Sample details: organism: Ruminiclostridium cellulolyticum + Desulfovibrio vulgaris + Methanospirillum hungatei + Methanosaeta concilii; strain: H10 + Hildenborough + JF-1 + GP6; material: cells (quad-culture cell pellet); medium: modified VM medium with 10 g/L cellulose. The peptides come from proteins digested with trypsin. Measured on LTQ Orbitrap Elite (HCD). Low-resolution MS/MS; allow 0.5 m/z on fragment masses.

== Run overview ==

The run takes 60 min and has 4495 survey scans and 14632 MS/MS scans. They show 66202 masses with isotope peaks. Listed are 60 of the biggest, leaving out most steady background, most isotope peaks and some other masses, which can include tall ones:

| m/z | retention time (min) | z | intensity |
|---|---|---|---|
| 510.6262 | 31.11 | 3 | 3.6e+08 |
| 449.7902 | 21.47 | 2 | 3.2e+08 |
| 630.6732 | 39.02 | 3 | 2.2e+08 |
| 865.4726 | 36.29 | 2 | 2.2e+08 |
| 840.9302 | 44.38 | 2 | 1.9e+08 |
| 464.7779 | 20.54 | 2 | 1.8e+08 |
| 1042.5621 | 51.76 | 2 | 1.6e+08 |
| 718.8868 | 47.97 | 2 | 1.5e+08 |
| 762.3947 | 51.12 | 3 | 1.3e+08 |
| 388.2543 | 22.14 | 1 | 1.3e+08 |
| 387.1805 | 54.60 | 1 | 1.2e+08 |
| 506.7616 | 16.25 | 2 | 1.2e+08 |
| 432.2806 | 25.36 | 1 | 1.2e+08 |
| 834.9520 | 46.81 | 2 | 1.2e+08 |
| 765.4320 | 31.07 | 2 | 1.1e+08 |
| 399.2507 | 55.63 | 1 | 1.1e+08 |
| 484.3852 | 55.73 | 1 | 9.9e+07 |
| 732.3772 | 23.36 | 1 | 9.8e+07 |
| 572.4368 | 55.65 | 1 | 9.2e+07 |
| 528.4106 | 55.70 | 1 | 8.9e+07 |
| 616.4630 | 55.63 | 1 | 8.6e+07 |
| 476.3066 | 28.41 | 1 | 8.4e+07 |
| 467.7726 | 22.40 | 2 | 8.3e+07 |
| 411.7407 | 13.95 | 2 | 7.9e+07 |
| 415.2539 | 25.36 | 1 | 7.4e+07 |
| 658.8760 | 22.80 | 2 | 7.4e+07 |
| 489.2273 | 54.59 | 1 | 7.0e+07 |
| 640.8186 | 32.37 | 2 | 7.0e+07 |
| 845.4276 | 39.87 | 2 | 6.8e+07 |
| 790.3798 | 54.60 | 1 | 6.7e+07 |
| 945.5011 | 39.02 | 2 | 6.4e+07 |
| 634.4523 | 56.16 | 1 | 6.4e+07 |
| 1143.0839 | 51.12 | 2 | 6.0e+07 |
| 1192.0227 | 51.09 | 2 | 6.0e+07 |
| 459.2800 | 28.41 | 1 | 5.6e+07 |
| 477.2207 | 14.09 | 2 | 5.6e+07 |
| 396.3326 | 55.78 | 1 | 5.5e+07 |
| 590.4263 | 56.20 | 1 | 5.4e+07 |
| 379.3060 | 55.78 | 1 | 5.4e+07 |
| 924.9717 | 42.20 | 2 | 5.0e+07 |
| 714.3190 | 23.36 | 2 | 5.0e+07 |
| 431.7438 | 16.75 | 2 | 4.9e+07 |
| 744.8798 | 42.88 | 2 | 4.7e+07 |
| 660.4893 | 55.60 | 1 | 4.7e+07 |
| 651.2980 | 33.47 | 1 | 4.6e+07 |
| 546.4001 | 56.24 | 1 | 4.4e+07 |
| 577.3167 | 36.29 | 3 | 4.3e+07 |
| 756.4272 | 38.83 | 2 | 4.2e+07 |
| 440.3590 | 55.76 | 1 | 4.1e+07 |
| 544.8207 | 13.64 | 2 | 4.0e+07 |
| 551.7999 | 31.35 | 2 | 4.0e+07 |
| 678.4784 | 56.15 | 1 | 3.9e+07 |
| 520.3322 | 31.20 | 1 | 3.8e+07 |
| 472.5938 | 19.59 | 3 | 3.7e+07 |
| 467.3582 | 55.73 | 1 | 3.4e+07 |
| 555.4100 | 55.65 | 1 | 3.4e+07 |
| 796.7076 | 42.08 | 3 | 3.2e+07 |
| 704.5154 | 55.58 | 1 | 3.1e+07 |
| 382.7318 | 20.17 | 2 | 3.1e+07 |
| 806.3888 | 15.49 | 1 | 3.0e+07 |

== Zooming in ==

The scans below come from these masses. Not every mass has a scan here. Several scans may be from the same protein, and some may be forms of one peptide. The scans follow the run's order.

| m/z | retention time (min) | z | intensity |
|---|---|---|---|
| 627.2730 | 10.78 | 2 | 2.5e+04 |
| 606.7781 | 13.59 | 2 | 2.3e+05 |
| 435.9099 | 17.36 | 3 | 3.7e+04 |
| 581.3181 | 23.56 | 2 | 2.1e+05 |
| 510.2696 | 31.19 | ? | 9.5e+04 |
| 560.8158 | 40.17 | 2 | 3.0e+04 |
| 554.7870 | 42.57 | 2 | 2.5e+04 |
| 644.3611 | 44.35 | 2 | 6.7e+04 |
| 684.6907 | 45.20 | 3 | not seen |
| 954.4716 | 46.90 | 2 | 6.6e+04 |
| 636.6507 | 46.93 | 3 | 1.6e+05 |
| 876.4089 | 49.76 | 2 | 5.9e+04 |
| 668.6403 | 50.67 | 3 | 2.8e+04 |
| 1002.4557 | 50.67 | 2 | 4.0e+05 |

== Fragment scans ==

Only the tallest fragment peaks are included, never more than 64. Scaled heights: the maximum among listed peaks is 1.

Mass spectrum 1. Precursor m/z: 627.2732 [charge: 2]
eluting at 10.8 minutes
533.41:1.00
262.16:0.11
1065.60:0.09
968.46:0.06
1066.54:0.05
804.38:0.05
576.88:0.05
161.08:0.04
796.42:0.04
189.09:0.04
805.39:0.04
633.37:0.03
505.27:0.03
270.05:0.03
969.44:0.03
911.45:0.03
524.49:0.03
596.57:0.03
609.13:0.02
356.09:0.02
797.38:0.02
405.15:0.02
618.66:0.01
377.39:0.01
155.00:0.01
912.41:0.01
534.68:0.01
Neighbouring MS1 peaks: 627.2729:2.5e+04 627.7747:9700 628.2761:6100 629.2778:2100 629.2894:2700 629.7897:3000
Best hit: TSPGDYQQDSR
Chance of being right: 99%
Source protein: cellulase (Ccel_0755, B8I7X6)
Annotated peaks: 533.41 (y9(2+)); 262.16 (y2); 1065.60 (y9); 968.46 (y8); 1066.54 (y9 M+1); 576.88 (y10(2+)); 161.08 (a2); 796.42 (y6); 189.09 (b2); 633.37 (y5); 505.27 (y4); 969.44 (y8 M+1); 911.45 (y7); 524.49 (y9-H2O(2+)); 797.38 (y6 M+1); 912.41 (y7 M+1)

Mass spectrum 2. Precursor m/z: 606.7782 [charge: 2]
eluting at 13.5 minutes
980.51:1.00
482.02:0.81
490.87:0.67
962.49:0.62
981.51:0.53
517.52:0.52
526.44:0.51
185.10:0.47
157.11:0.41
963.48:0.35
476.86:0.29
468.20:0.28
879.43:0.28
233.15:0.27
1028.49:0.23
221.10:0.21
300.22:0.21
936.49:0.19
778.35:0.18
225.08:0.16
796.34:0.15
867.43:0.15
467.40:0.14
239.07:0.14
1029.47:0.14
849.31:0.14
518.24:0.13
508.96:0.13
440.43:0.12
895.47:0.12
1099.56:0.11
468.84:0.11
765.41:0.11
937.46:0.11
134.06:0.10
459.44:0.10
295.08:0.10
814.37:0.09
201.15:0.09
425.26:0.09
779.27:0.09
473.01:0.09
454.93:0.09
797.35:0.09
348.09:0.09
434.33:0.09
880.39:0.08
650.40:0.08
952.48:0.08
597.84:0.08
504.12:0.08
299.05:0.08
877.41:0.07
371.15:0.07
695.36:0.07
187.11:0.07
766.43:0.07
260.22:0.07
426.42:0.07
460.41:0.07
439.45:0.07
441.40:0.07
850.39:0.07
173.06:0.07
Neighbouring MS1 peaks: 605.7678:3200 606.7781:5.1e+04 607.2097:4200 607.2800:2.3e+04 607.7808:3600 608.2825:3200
Best hit: LADVNHDNTVD
Chance of being right: 99%
Source protein: cellulase (Ccel_0755, B8I7X6)
Annotated peaks: 980.51 (b9); 490.87 (b9(2+)); 962.49 (b9-H2O); 981.51 (b9 M+1); 185.10 (b2); 157.11 (a2); 963.48 (b9-H2O M+1); 879.43 (b8); 233.15 (y2); 1028.49 (y9); 300.22 (b3); 796.34 (y7-H2O); 1029.47 (y9 M+1); 440.43 (b8(2+)); 895.47 (y8-H2O); 1099.56 (y10); 765.41 (b7); 134.06 (y1); 814.37 (y7); 880.39 (b8 M+1); 650.40 (b6); 952.48 (a9); 597.84 (prec-H2O(2+)); 371.15 (a4)

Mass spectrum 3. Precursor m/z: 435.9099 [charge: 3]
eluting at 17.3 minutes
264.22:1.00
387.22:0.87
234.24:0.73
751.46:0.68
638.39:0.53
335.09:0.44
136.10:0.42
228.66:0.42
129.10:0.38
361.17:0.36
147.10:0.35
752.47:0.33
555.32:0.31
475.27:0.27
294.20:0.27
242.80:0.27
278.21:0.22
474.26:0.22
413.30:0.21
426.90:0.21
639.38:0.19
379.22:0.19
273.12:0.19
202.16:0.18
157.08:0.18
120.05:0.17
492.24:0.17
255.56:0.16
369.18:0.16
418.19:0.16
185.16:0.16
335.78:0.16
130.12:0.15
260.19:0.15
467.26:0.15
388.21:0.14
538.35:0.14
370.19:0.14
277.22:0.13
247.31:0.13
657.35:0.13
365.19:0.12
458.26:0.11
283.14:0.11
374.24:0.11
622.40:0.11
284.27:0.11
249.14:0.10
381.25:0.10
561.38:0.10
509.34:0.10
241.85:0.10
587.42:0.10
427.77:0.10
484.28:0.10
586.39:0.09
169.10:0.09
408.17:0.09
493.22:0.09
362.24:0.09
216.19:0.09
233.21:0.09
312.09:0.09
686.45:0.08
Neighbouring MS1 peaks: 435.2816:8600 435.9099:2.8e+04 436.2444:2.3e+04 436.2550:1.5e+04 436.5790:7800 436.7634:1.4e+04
Best hit: SGKNPALYNTIK
Chance of being right: 99%
Source protein: cellulase (Ccel_0755, B8I7X6)
Annotated peaks: 387.22 (b4); 751.46 (y6); 638.39 (y5); 335.09 (b7(2+)); 136.10 (immonium Y); 129.10 (y1-H2O); 361.17 (y3); 147.10 (y1); 752.47 (y6 M+1); 555.32 (b6); 475.27 (y4); 242.80 (b5(2+)); 278.21 (b6(2+)); 639.38 (y5 M+1); 273.12 (b3); 369.18 (b4-H2O); 260.19 (y2); 467.26 (b5-NH3); 388.21 (b4 M+1); 458.26 (y4-NH3); 484.28 (b5); 362.24 (y3 M+1)

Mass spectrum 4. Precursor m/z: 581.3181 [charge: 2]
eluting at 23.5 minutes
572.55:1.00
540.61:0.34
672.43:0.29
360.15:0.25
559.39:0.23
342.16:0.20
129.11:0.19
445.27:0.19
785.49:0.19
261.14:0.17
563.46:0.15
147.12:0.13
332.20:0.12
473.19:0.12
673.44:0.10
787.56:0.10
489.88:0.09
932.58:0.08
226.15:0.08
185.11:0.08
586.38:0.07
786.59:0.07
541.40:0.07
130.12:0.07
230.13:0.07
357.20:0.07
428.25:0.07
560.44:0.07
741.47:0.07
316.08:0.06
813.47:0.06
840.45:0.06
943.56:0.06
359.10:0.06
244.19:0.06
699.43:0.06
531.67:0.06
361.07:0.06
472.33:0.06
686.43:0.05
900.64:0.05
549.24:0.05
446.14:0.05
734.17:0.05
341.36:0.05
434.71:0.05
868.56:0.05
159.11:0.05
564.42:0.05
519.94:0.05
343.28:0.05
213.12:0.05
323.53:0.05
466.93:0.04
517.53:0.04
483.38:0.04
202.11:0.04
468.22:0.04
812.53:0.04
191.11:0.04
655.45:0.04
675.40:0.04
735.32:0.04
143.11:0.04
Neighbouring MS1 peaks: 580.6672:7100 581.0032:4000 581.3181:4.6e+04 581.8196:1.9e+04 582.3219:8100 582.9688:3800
Best hit: QTM[Oxidation]ILNIANK
Chance of being right: 99%
Source protein: cellulase (Ccel_0755, B8I7X6)
Annotated peaks: 572.55 (prec-H2O(2+)); 672.43 (y6); 360.15 (b3-NH3); 559.39 (y5); 129.11 (y1-H2O); 445.27 (y4); 785.49 (y7); 261.14 (y2); 147.12 (y1); 332.20 (y3); 473.19 (b4-NH3); 673.44 (y6 M+1); 932.58 (y8); 586.38 (b5-NH3); 786.59 (y7 M+1); 230.13 (b2); 428.25 (y4-NH3); 560.44 (y5 M+1); 813.47 (b7-NH3); 359.10 (b3-H2O); 244.19 (y2-NH3); 699.43 (b6-H2O); 361.07 (b3-NH3 M+1); 472.33 (b4-H2O); 446.14 (y4 M+1); 213.12 (b2-NH3); 202.11 (a2); 812.53 (b7-H2O); 655.45 (y6-NH3)

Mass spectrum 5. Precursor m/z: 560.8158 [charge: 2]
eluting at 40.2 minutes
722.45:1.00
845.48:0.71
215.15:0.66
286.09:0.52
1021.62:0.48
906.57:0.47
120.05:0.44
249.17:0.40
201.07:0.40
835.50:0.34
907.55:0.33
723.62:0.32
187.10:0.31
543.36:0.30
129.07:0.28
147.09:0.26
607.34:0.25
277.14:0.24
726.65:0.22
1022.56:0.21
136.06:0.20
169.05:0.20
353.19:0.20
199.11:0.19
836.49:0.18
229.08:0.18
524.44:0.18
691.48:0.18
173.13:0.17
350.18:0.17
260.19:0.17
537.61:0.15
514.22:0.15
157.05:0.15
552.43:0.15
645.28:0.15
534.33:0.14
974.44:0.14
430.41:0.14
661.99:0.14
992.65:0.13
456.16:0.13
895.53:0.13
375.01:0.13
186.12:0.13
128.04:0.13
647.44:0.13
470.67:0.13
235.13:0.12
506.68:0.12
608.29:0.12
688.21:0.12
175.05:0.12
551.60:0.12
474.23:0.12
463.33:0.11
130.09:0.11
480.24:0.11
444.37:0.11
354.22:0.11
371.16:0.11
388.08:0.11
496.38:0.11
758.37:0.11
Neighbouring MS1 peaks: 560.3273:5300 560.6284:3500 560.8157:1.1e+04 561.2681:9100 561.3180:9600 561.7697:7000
Best hit: VDAIDYALLK
Chance of being right: 99%
Source protein: cellulase (Ccel_0755, B8I7X6)
Annotated peaks: 722.45 (y6); 215.15 (b2); 286.09 (b3); 1021.62 (y9); 906.57 (y8); 835.50 (y7); 907.55 (y8 M+1); 723.62 (y6 M+1); 187.10 (a2); 129.07 (y1-H2O); 147.09 (y1); 607.34 (y5); 1022.56 (y9 M+1); 136.06 (immonium Y); 836.49 (y7 M+1); 260.19 (y2); 514.22 (b5); 974.44 (b9); 608.29 (y5 M+1); 444.37 (y4); 371.16 (a4)

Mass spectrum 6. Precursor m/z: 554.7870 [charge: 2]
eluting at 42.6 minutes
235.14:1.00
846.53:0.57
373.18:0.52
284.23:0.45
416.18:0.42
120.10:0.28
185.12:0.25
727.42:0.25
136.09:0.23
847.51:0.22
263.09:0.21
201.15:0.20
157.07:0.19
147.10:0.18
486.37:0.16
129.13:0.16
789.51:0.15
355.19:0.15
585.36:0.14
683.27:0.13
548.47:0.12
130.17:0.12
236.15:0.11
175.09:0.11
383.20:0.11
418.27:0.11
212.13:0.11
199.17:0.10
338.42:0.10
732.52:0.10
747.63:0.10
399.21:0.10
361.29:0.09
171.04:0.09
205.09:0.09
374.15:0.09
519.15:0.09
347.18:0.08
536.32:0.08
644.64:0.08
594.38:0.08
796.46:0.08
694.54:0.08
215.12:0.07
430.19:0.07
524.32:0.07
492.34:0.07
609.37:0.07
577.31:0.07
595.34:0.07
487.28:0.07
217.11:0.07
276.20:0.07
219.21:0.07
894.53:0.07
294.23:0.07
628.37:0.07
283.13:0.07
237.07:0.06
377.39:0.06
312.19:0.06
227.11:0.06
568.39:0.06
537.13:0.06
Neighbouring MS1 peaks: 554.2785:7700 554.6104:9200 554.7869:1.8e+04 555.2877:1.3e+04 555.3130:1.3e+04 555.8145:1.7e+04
Best hit: DFGGFVLPEK
Chance of being right: 99%
Source protein: cellulase (Ccel_0755, B8I7X6)
Annotated peaks: 235.14 (a2); 846.53 (y8); 373.18 (y3); 284.23 (y5-H2O(2+)); 120.10 (immonium F); 847.51 (y8 M+1); 263.09 (b2); 147.10 (y1); 486.37 (y4); 129.13 (y1-H2O); 789.51 (y7); 355.19 (y3-H2O); 585.36 (y5); 732.52 (y6); 374.15 (y3 M+1); 524.32 (b5); 487.28 (y4 M+1); 276.20 (y2); 568.39 (y5-NH3)

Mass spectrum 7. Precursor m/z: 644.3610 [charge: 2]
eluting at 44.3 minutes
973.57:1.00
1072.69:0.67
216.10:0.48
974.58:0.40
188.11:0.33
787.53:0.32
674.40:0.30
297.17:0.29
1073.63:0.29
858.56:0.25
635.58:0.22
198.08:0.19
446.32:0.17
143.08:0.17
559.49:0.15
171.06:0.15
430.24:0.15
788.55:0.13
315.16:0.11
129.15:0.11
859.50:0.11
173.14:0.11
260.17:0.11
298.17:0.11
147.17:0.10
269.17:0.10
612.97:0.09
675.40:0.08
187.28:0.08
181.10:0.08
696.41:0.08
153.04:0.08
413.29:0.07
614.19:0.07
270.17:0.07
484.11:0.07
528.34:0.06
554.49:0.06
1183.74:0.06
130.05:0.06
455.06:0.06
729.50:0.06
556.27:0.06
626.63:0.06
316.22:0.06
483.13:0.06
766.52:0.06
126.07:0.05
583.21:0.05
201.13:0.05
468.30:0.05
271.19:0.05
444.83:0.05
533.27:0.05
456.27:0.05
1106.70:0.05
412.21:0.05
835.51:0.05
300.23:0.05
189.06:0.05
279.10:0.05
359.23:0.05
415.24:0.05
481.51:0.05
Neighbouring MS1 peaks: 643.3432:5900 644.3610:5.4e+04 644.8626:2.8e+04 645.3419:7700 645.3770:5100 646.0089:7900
Best hit: NTVDALDLSVLK
Chance of being right: 99%
Source protein: cellulase (Ccel_0755, B8I7X6)
Annotated peaks: 973.57 (y9); 1072.69 (y10); 216.10 (b2); 974.58 (y9 M+1); 188.11 (a2); 787.53 (y7); 674.40 (y6); 297.17 (b3-H2O); 1073.63 (y10 M+1); 858.56 (y8); 635.58 (prec-H2O(2+)); 198.08 (b2-H2O); 446.32 (y4); 559.49 (y5); 430.24 (b4); 788.55 (y7 M+1); 315.16 (b3); 129.15 (y1-H2O); 859.50 (y8 M+1); 260.17 (y2); 147.17 (y1); 675.40 (y6 M+1); 413.29 (b4-NH3); 484.11 (b5-NH3); 729.50 (b7); 412.21 (b4-H2O); 359.23 (y3)

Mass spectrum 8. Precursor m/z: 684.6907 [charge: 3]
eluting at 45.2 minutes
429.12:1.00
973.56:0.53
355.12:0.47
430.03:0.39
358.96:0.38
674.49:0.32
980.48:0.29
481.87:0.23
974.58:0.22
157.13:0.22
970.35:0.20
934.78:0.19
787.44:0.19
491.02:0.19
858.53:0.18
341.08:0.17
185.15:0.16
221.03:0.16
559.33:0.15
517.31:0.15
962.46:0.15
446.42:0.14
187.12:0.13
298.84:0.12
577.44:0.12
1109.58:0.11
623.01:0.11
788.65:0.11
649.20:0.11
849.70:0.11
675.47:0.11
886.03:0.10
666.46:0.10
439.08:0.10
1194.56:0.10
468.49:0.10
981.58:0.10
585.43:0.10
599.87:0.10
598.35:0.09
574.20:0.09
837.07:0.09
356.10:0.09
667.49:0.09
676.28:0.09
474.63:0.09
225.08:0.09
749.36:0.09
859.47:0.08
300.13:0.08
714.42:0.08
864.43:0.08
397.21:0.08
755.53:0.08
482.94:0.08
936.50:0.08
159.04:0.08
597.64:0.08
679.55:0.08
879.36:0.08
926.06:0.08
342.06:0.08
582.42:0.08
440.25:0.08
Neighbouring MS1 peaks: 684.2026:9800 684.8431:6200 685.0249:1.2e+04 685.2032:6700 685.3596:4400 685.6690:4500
Relative to scan 7, this peptide measures about 764.34 Da heavier. Recurring here: scan 7's y3, y4, y5, y6, y7, y8 and y9. Moved by the same mass: scan 7's b2 to 980.48 (b9 here), b4 to 1194.56 (b11 here).
Best hit: LADVNHDNTVDALDLSVLK
Chance of being right: 99%
Source protein: cellulase (Ccel_0755, B8I7X6)
Annotated peaks: 973.56 (y9); 358.96 (y3); 674.49 (y6); 980.48 (b9); 481.87 (b9-H2O(2+)); 974.58 (y9 M+1); 157.13 (a2); 970.35 (y18(2+)); 934.78 (y17(2+)); 787.44 (y7); 491.02 (b9(2+)); 858.53 (y8); 185.15 (b2); 559.33 (y5); 962.46 (b9-H2O); 446.42 (y4); 675.47 (y6 M+1); 1194.56 (b11); 981.58 (b9 M+1); 859.47 (y8 M+1); 300.13 (b3); 597.64 (b11(2+)); 879.36 (b8)

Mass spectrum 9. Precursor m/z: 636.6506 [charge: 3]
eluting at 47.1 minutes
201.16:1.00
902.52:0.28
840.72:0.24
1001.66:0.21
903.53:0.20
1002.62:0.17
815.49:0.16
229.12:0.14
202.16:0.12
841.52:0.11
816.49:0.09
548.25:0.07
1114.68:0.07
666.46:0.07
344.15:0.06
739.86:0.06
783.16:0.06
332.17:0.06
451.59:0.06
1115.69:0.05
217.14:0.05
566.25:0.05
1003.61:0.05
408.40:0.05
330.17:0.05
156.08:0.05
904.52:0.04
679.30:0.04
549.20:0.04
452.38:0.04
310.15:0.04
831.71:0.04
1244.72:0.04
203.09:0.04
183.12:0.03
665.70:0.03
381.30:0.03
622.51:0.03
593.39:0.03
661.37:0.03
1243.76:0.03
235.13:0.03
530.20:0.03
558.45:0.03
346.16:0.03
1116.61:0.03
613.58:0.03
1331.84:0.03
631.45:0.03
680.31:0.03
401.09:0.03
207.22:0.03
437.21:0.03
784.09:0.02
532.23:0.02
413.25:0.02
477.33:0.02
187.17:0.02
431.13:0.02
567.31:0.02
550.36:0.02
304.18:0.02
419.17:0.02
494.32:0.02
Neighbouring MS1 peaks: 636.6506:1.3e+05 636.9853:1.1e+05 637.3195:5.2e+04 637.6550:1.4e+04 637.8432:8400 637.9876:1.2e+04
Best hit: DIDSFSEIVSPSHLAYK
Chance of being right: 99%
Source protein: Sulfatase (Ccel_3382, B8I1N5)
Annotated peaks: 201.16 (a2); 902.52 (y8); 840.72 (y15(2+)); 1001.66 (y9); 903.53 (y8 M+1); 1002.62 (y9 M+1); 815.49 (y7); 229.12 (b2); 816.49 (y7 M+1); 1114.68 (y10); 344.15 (b3); 783.16 (y14(2+)); 1115.69 (y10 M+1); 408.40 (y7(2+)); 310.15 (y2); 381.30 (y3); 622.51 (y11(2+)); 1243.76 (y11); 631.45 (y5); 413.25 (b4-H2O); 477.33 (y4-NH3); 431.13 (b4); 494.32 (y4)

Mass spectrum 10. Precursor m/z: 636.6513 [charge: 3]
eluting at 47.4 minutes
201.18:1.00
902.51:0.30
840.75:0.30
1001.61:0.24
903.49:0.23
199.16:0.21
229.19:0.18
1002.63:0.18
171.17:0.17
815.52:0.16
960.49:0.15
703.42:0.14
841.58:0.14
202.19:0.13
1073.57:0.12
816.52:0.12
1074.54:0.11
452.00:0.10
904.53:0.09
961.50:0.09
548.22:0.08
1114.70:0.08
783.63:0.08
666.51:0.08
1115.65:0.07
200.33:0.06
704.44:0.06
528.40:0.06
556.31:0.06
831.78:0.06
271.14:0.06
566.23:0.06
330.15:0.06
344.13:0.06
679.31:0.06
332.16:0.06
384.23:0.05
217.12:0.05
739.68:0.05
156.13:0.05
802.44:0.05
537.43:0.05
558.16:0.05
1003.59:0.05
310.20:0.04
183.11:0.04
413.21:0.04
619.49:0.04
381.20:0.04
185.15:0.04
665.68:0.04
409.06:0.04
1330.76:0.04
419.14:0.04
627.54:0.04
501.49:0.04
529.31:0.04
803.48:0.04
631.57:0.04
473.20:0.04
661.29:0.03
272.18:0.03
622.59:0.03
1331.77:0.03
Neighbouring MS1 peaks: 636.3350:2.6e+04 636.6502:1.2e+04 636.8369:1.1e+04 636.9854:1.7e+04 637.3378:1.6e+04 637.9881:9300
Same precursor as scan 9 and at about the same time. Shared peaks include that scan's y2, y3, y7, y8, y9, y10, y11(2+) and y15(2+).
Best hit: DIDSFSEIVSPSHLAYK
Chance of being right: 99%
Source protein: Sulfatase (Ccel_3382, B8I1N5)
Annotated peaks: 201.18 (a2); 902.51 (y8); 840.75 (y15(2+)); 1001.61 (y9); 229.19 (b2); 1002.63 (y9 M+1); 815.52 (y7); 452.00 (y8(2+)); 1114.70 (y10); 1115.65 (y10 M+1); 344.13 (b3); 739.68 (y13(2+)); 310.20 (y2); 413.21 (b4-H2O); 381.20 (y3); 1330.76 (y12); 501.49 (y9(2+)); 622.59 (y11(2+)); 1331.77 (y12 M+1)

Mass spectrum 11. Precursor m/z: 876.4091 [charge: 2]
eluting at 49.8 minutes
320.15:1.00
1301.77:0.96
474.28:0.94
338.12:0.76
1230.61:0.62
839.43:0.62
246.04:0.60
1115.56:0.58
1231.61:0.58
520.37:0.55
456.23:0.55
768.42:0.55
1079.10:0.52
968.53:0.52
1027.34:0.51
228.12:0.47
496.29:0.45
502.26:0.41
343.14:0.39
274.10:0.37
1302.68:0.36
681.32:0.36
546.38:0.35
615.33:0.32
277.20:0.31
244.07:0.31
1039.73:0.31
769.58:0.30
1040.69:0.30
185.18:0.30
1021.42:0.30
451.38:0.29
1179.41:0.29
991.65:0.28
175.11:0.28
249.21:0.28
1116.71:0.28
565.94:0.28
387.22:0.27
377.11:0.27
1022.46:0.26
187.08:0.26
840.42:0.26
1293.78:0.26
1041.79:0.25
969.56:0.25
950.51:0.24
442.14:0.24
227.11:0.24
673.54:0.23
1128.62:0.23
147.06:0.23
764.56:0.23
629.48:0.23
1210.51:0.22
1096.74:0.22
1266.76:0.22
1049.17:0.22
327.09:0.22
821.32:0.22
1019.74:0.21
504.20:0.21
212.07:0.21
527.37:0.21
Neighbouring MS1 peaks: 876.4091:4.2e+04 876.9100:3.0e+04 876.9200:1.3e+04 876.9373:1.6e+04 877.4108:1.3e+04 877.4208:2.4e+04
Best hit: SSYLADFEASANTFTK
Chance of being right: 99%
Source protein: cellulase (Ccel_0755, B8I7X6)
Annotated peaks: 320.15 (b3-H2O); 1301.77 (y12); 338.12 (b3); 1230.61 (y11); 839.43 (y8); 1115.56 (y10); 1231.61 (y11 M+1); 768.42 (y7); 968.53 (y9); 496.29 (y4); 1302.68 (y12 M+1); 681.32 (y6); 769.58 (y7 M+1); 451.38 (b4); 175.11 (b2); 1116.71 (y10 M+1); 840.42 (y8 M+1); 969.56 (y9 M+1); 950.51 (y9-H2O); 147.06 (a2 or y1); 504.20 (b5-H2O)

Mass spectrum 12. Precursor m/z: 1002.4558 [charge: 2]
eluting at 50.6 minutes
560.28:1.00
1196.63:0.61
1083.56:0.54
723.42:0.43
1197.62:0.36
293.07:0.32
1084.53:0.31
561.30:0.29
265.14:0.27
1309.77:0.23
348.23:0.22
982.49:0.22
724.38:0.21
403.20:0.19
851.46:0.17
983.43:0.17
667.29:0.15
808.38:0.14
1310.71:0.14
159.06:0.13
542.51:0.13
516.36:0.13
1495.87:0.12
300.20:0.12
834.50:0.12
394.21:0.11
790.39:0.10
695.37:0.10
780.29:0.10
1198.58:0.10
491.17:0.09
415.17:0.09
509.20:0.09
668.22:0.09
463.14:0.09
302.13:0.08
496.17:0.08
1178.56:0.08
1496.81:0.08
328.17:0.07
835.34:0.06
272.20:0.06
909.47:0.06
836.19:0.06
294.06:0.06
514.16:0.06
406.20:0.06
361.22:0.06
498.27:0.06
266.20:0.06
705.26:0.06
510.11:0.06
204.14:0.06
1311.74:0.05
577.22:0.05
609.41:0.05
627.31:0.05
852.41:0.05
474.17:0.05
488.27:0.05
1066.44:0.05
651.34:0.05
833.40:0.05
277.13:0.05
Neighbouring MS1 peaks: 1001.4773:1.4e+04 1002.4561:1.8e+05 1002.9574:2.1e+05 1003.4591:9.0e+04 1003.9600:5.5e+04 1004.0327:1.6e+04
Best hit: YETDWLLTMQYPDGSGK
Chance of being right: 99%
Source protein: cellulase (Ccel_0755, B8I7X6)
Annotated peaks: 560.28 (y6); 1196.63 (y11); 1083.56 (y10); 723.42 (y7); 1197.62 (y11 M+1); 293.07 (b2); 1084.53 (y10 M+1); 561.30 (y6 M+1); 265.14 (a2); 1309.77 (y12); 348.23 (y4); 982.49 (y9); 724.38 (y7 M+1); 851.46 (y8); 983.43 (y9 M+1); 667.29 (a5); 808.38 (b6); 1310.71 (y12 M+1); 159.06 (immonium W); 542.51 (y10(2+)); 1495.87 (y13); 834.50 (y8-NH3); 394.21 (b3); 790.39 (b6-H2O); 695.37 (b5); 491.17 (b4-H2O); 509.20 (b4); 463.14 (y5); 1178.56 (y11-H2O); 1496.81 (y13 M+1); 835.34 (y8-NH3 M+1); 204.14 (y2); 852.41 (y8 M+1); 1066.44 (y10-NH3); 833.40 (y8-H2O)

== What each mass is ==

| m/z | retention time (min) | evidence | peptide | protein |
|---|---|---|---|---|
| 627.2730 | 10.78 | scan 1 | TSPGDYQQDSR | cellulase (B8I7X6) |
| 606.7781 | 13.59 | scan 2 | LADVNHDNTVD | cellulase (B8I7X6) |
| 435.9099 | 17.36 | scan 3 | SGKNPALYNTIK | cellulase (B8I7X6) |
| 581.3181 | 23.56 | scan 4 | QTM[Oxidation]ILNIANK | cellulase (B8I7X6) |
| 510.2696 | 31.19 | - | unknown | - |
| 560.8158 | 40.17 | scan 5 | VDAIDYALLK | cellulase (B8I7X6) |
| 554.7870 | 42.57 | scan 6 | DFGGFVLPEK | cellulase (B8I7X6) |
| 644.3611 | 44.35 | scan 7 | NTVDALDLSVLK | cellulase (B8I7X6) |
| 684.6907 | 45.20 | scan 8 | LADVNHDNTVDALDLSVLK | cellulase (B8I7X6) |
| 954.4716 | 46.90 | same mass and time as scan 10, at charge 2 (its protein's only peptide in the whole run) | DIDSFSEIVSPSHLAYK | Sulfatase (B8I1N5) (rests on one peptide) |
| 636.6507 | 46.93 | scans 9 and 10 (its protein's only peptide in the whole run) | DIDSFSEIVSPSHLAYK | Sulfatase (B8I1N5) (rests on one peptide) |
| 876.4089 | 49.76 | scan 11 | SSYLADFEASANTFTK | cellulase (B8I7X6) |
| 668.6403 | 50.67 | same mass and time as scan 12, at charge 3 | YETDWLLTMQYPDGSGK | cellulase (B8I7X6) |
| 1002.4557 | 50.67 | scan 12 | YETDWLLTMQYPDGSGK | cellulase (B8I7X6) |

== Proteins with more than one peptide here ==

- Scans 1, 2, 3, 4, 5, 6, 7, 8, 11 and 12: 10 peptides of cellulase (Ccel_0755, B8I7X6). These scans cover residues 45-55, 252-268, 277-286, 378-393, 418-429, 467-476, 593-602 and 618-636 of its 646 residues.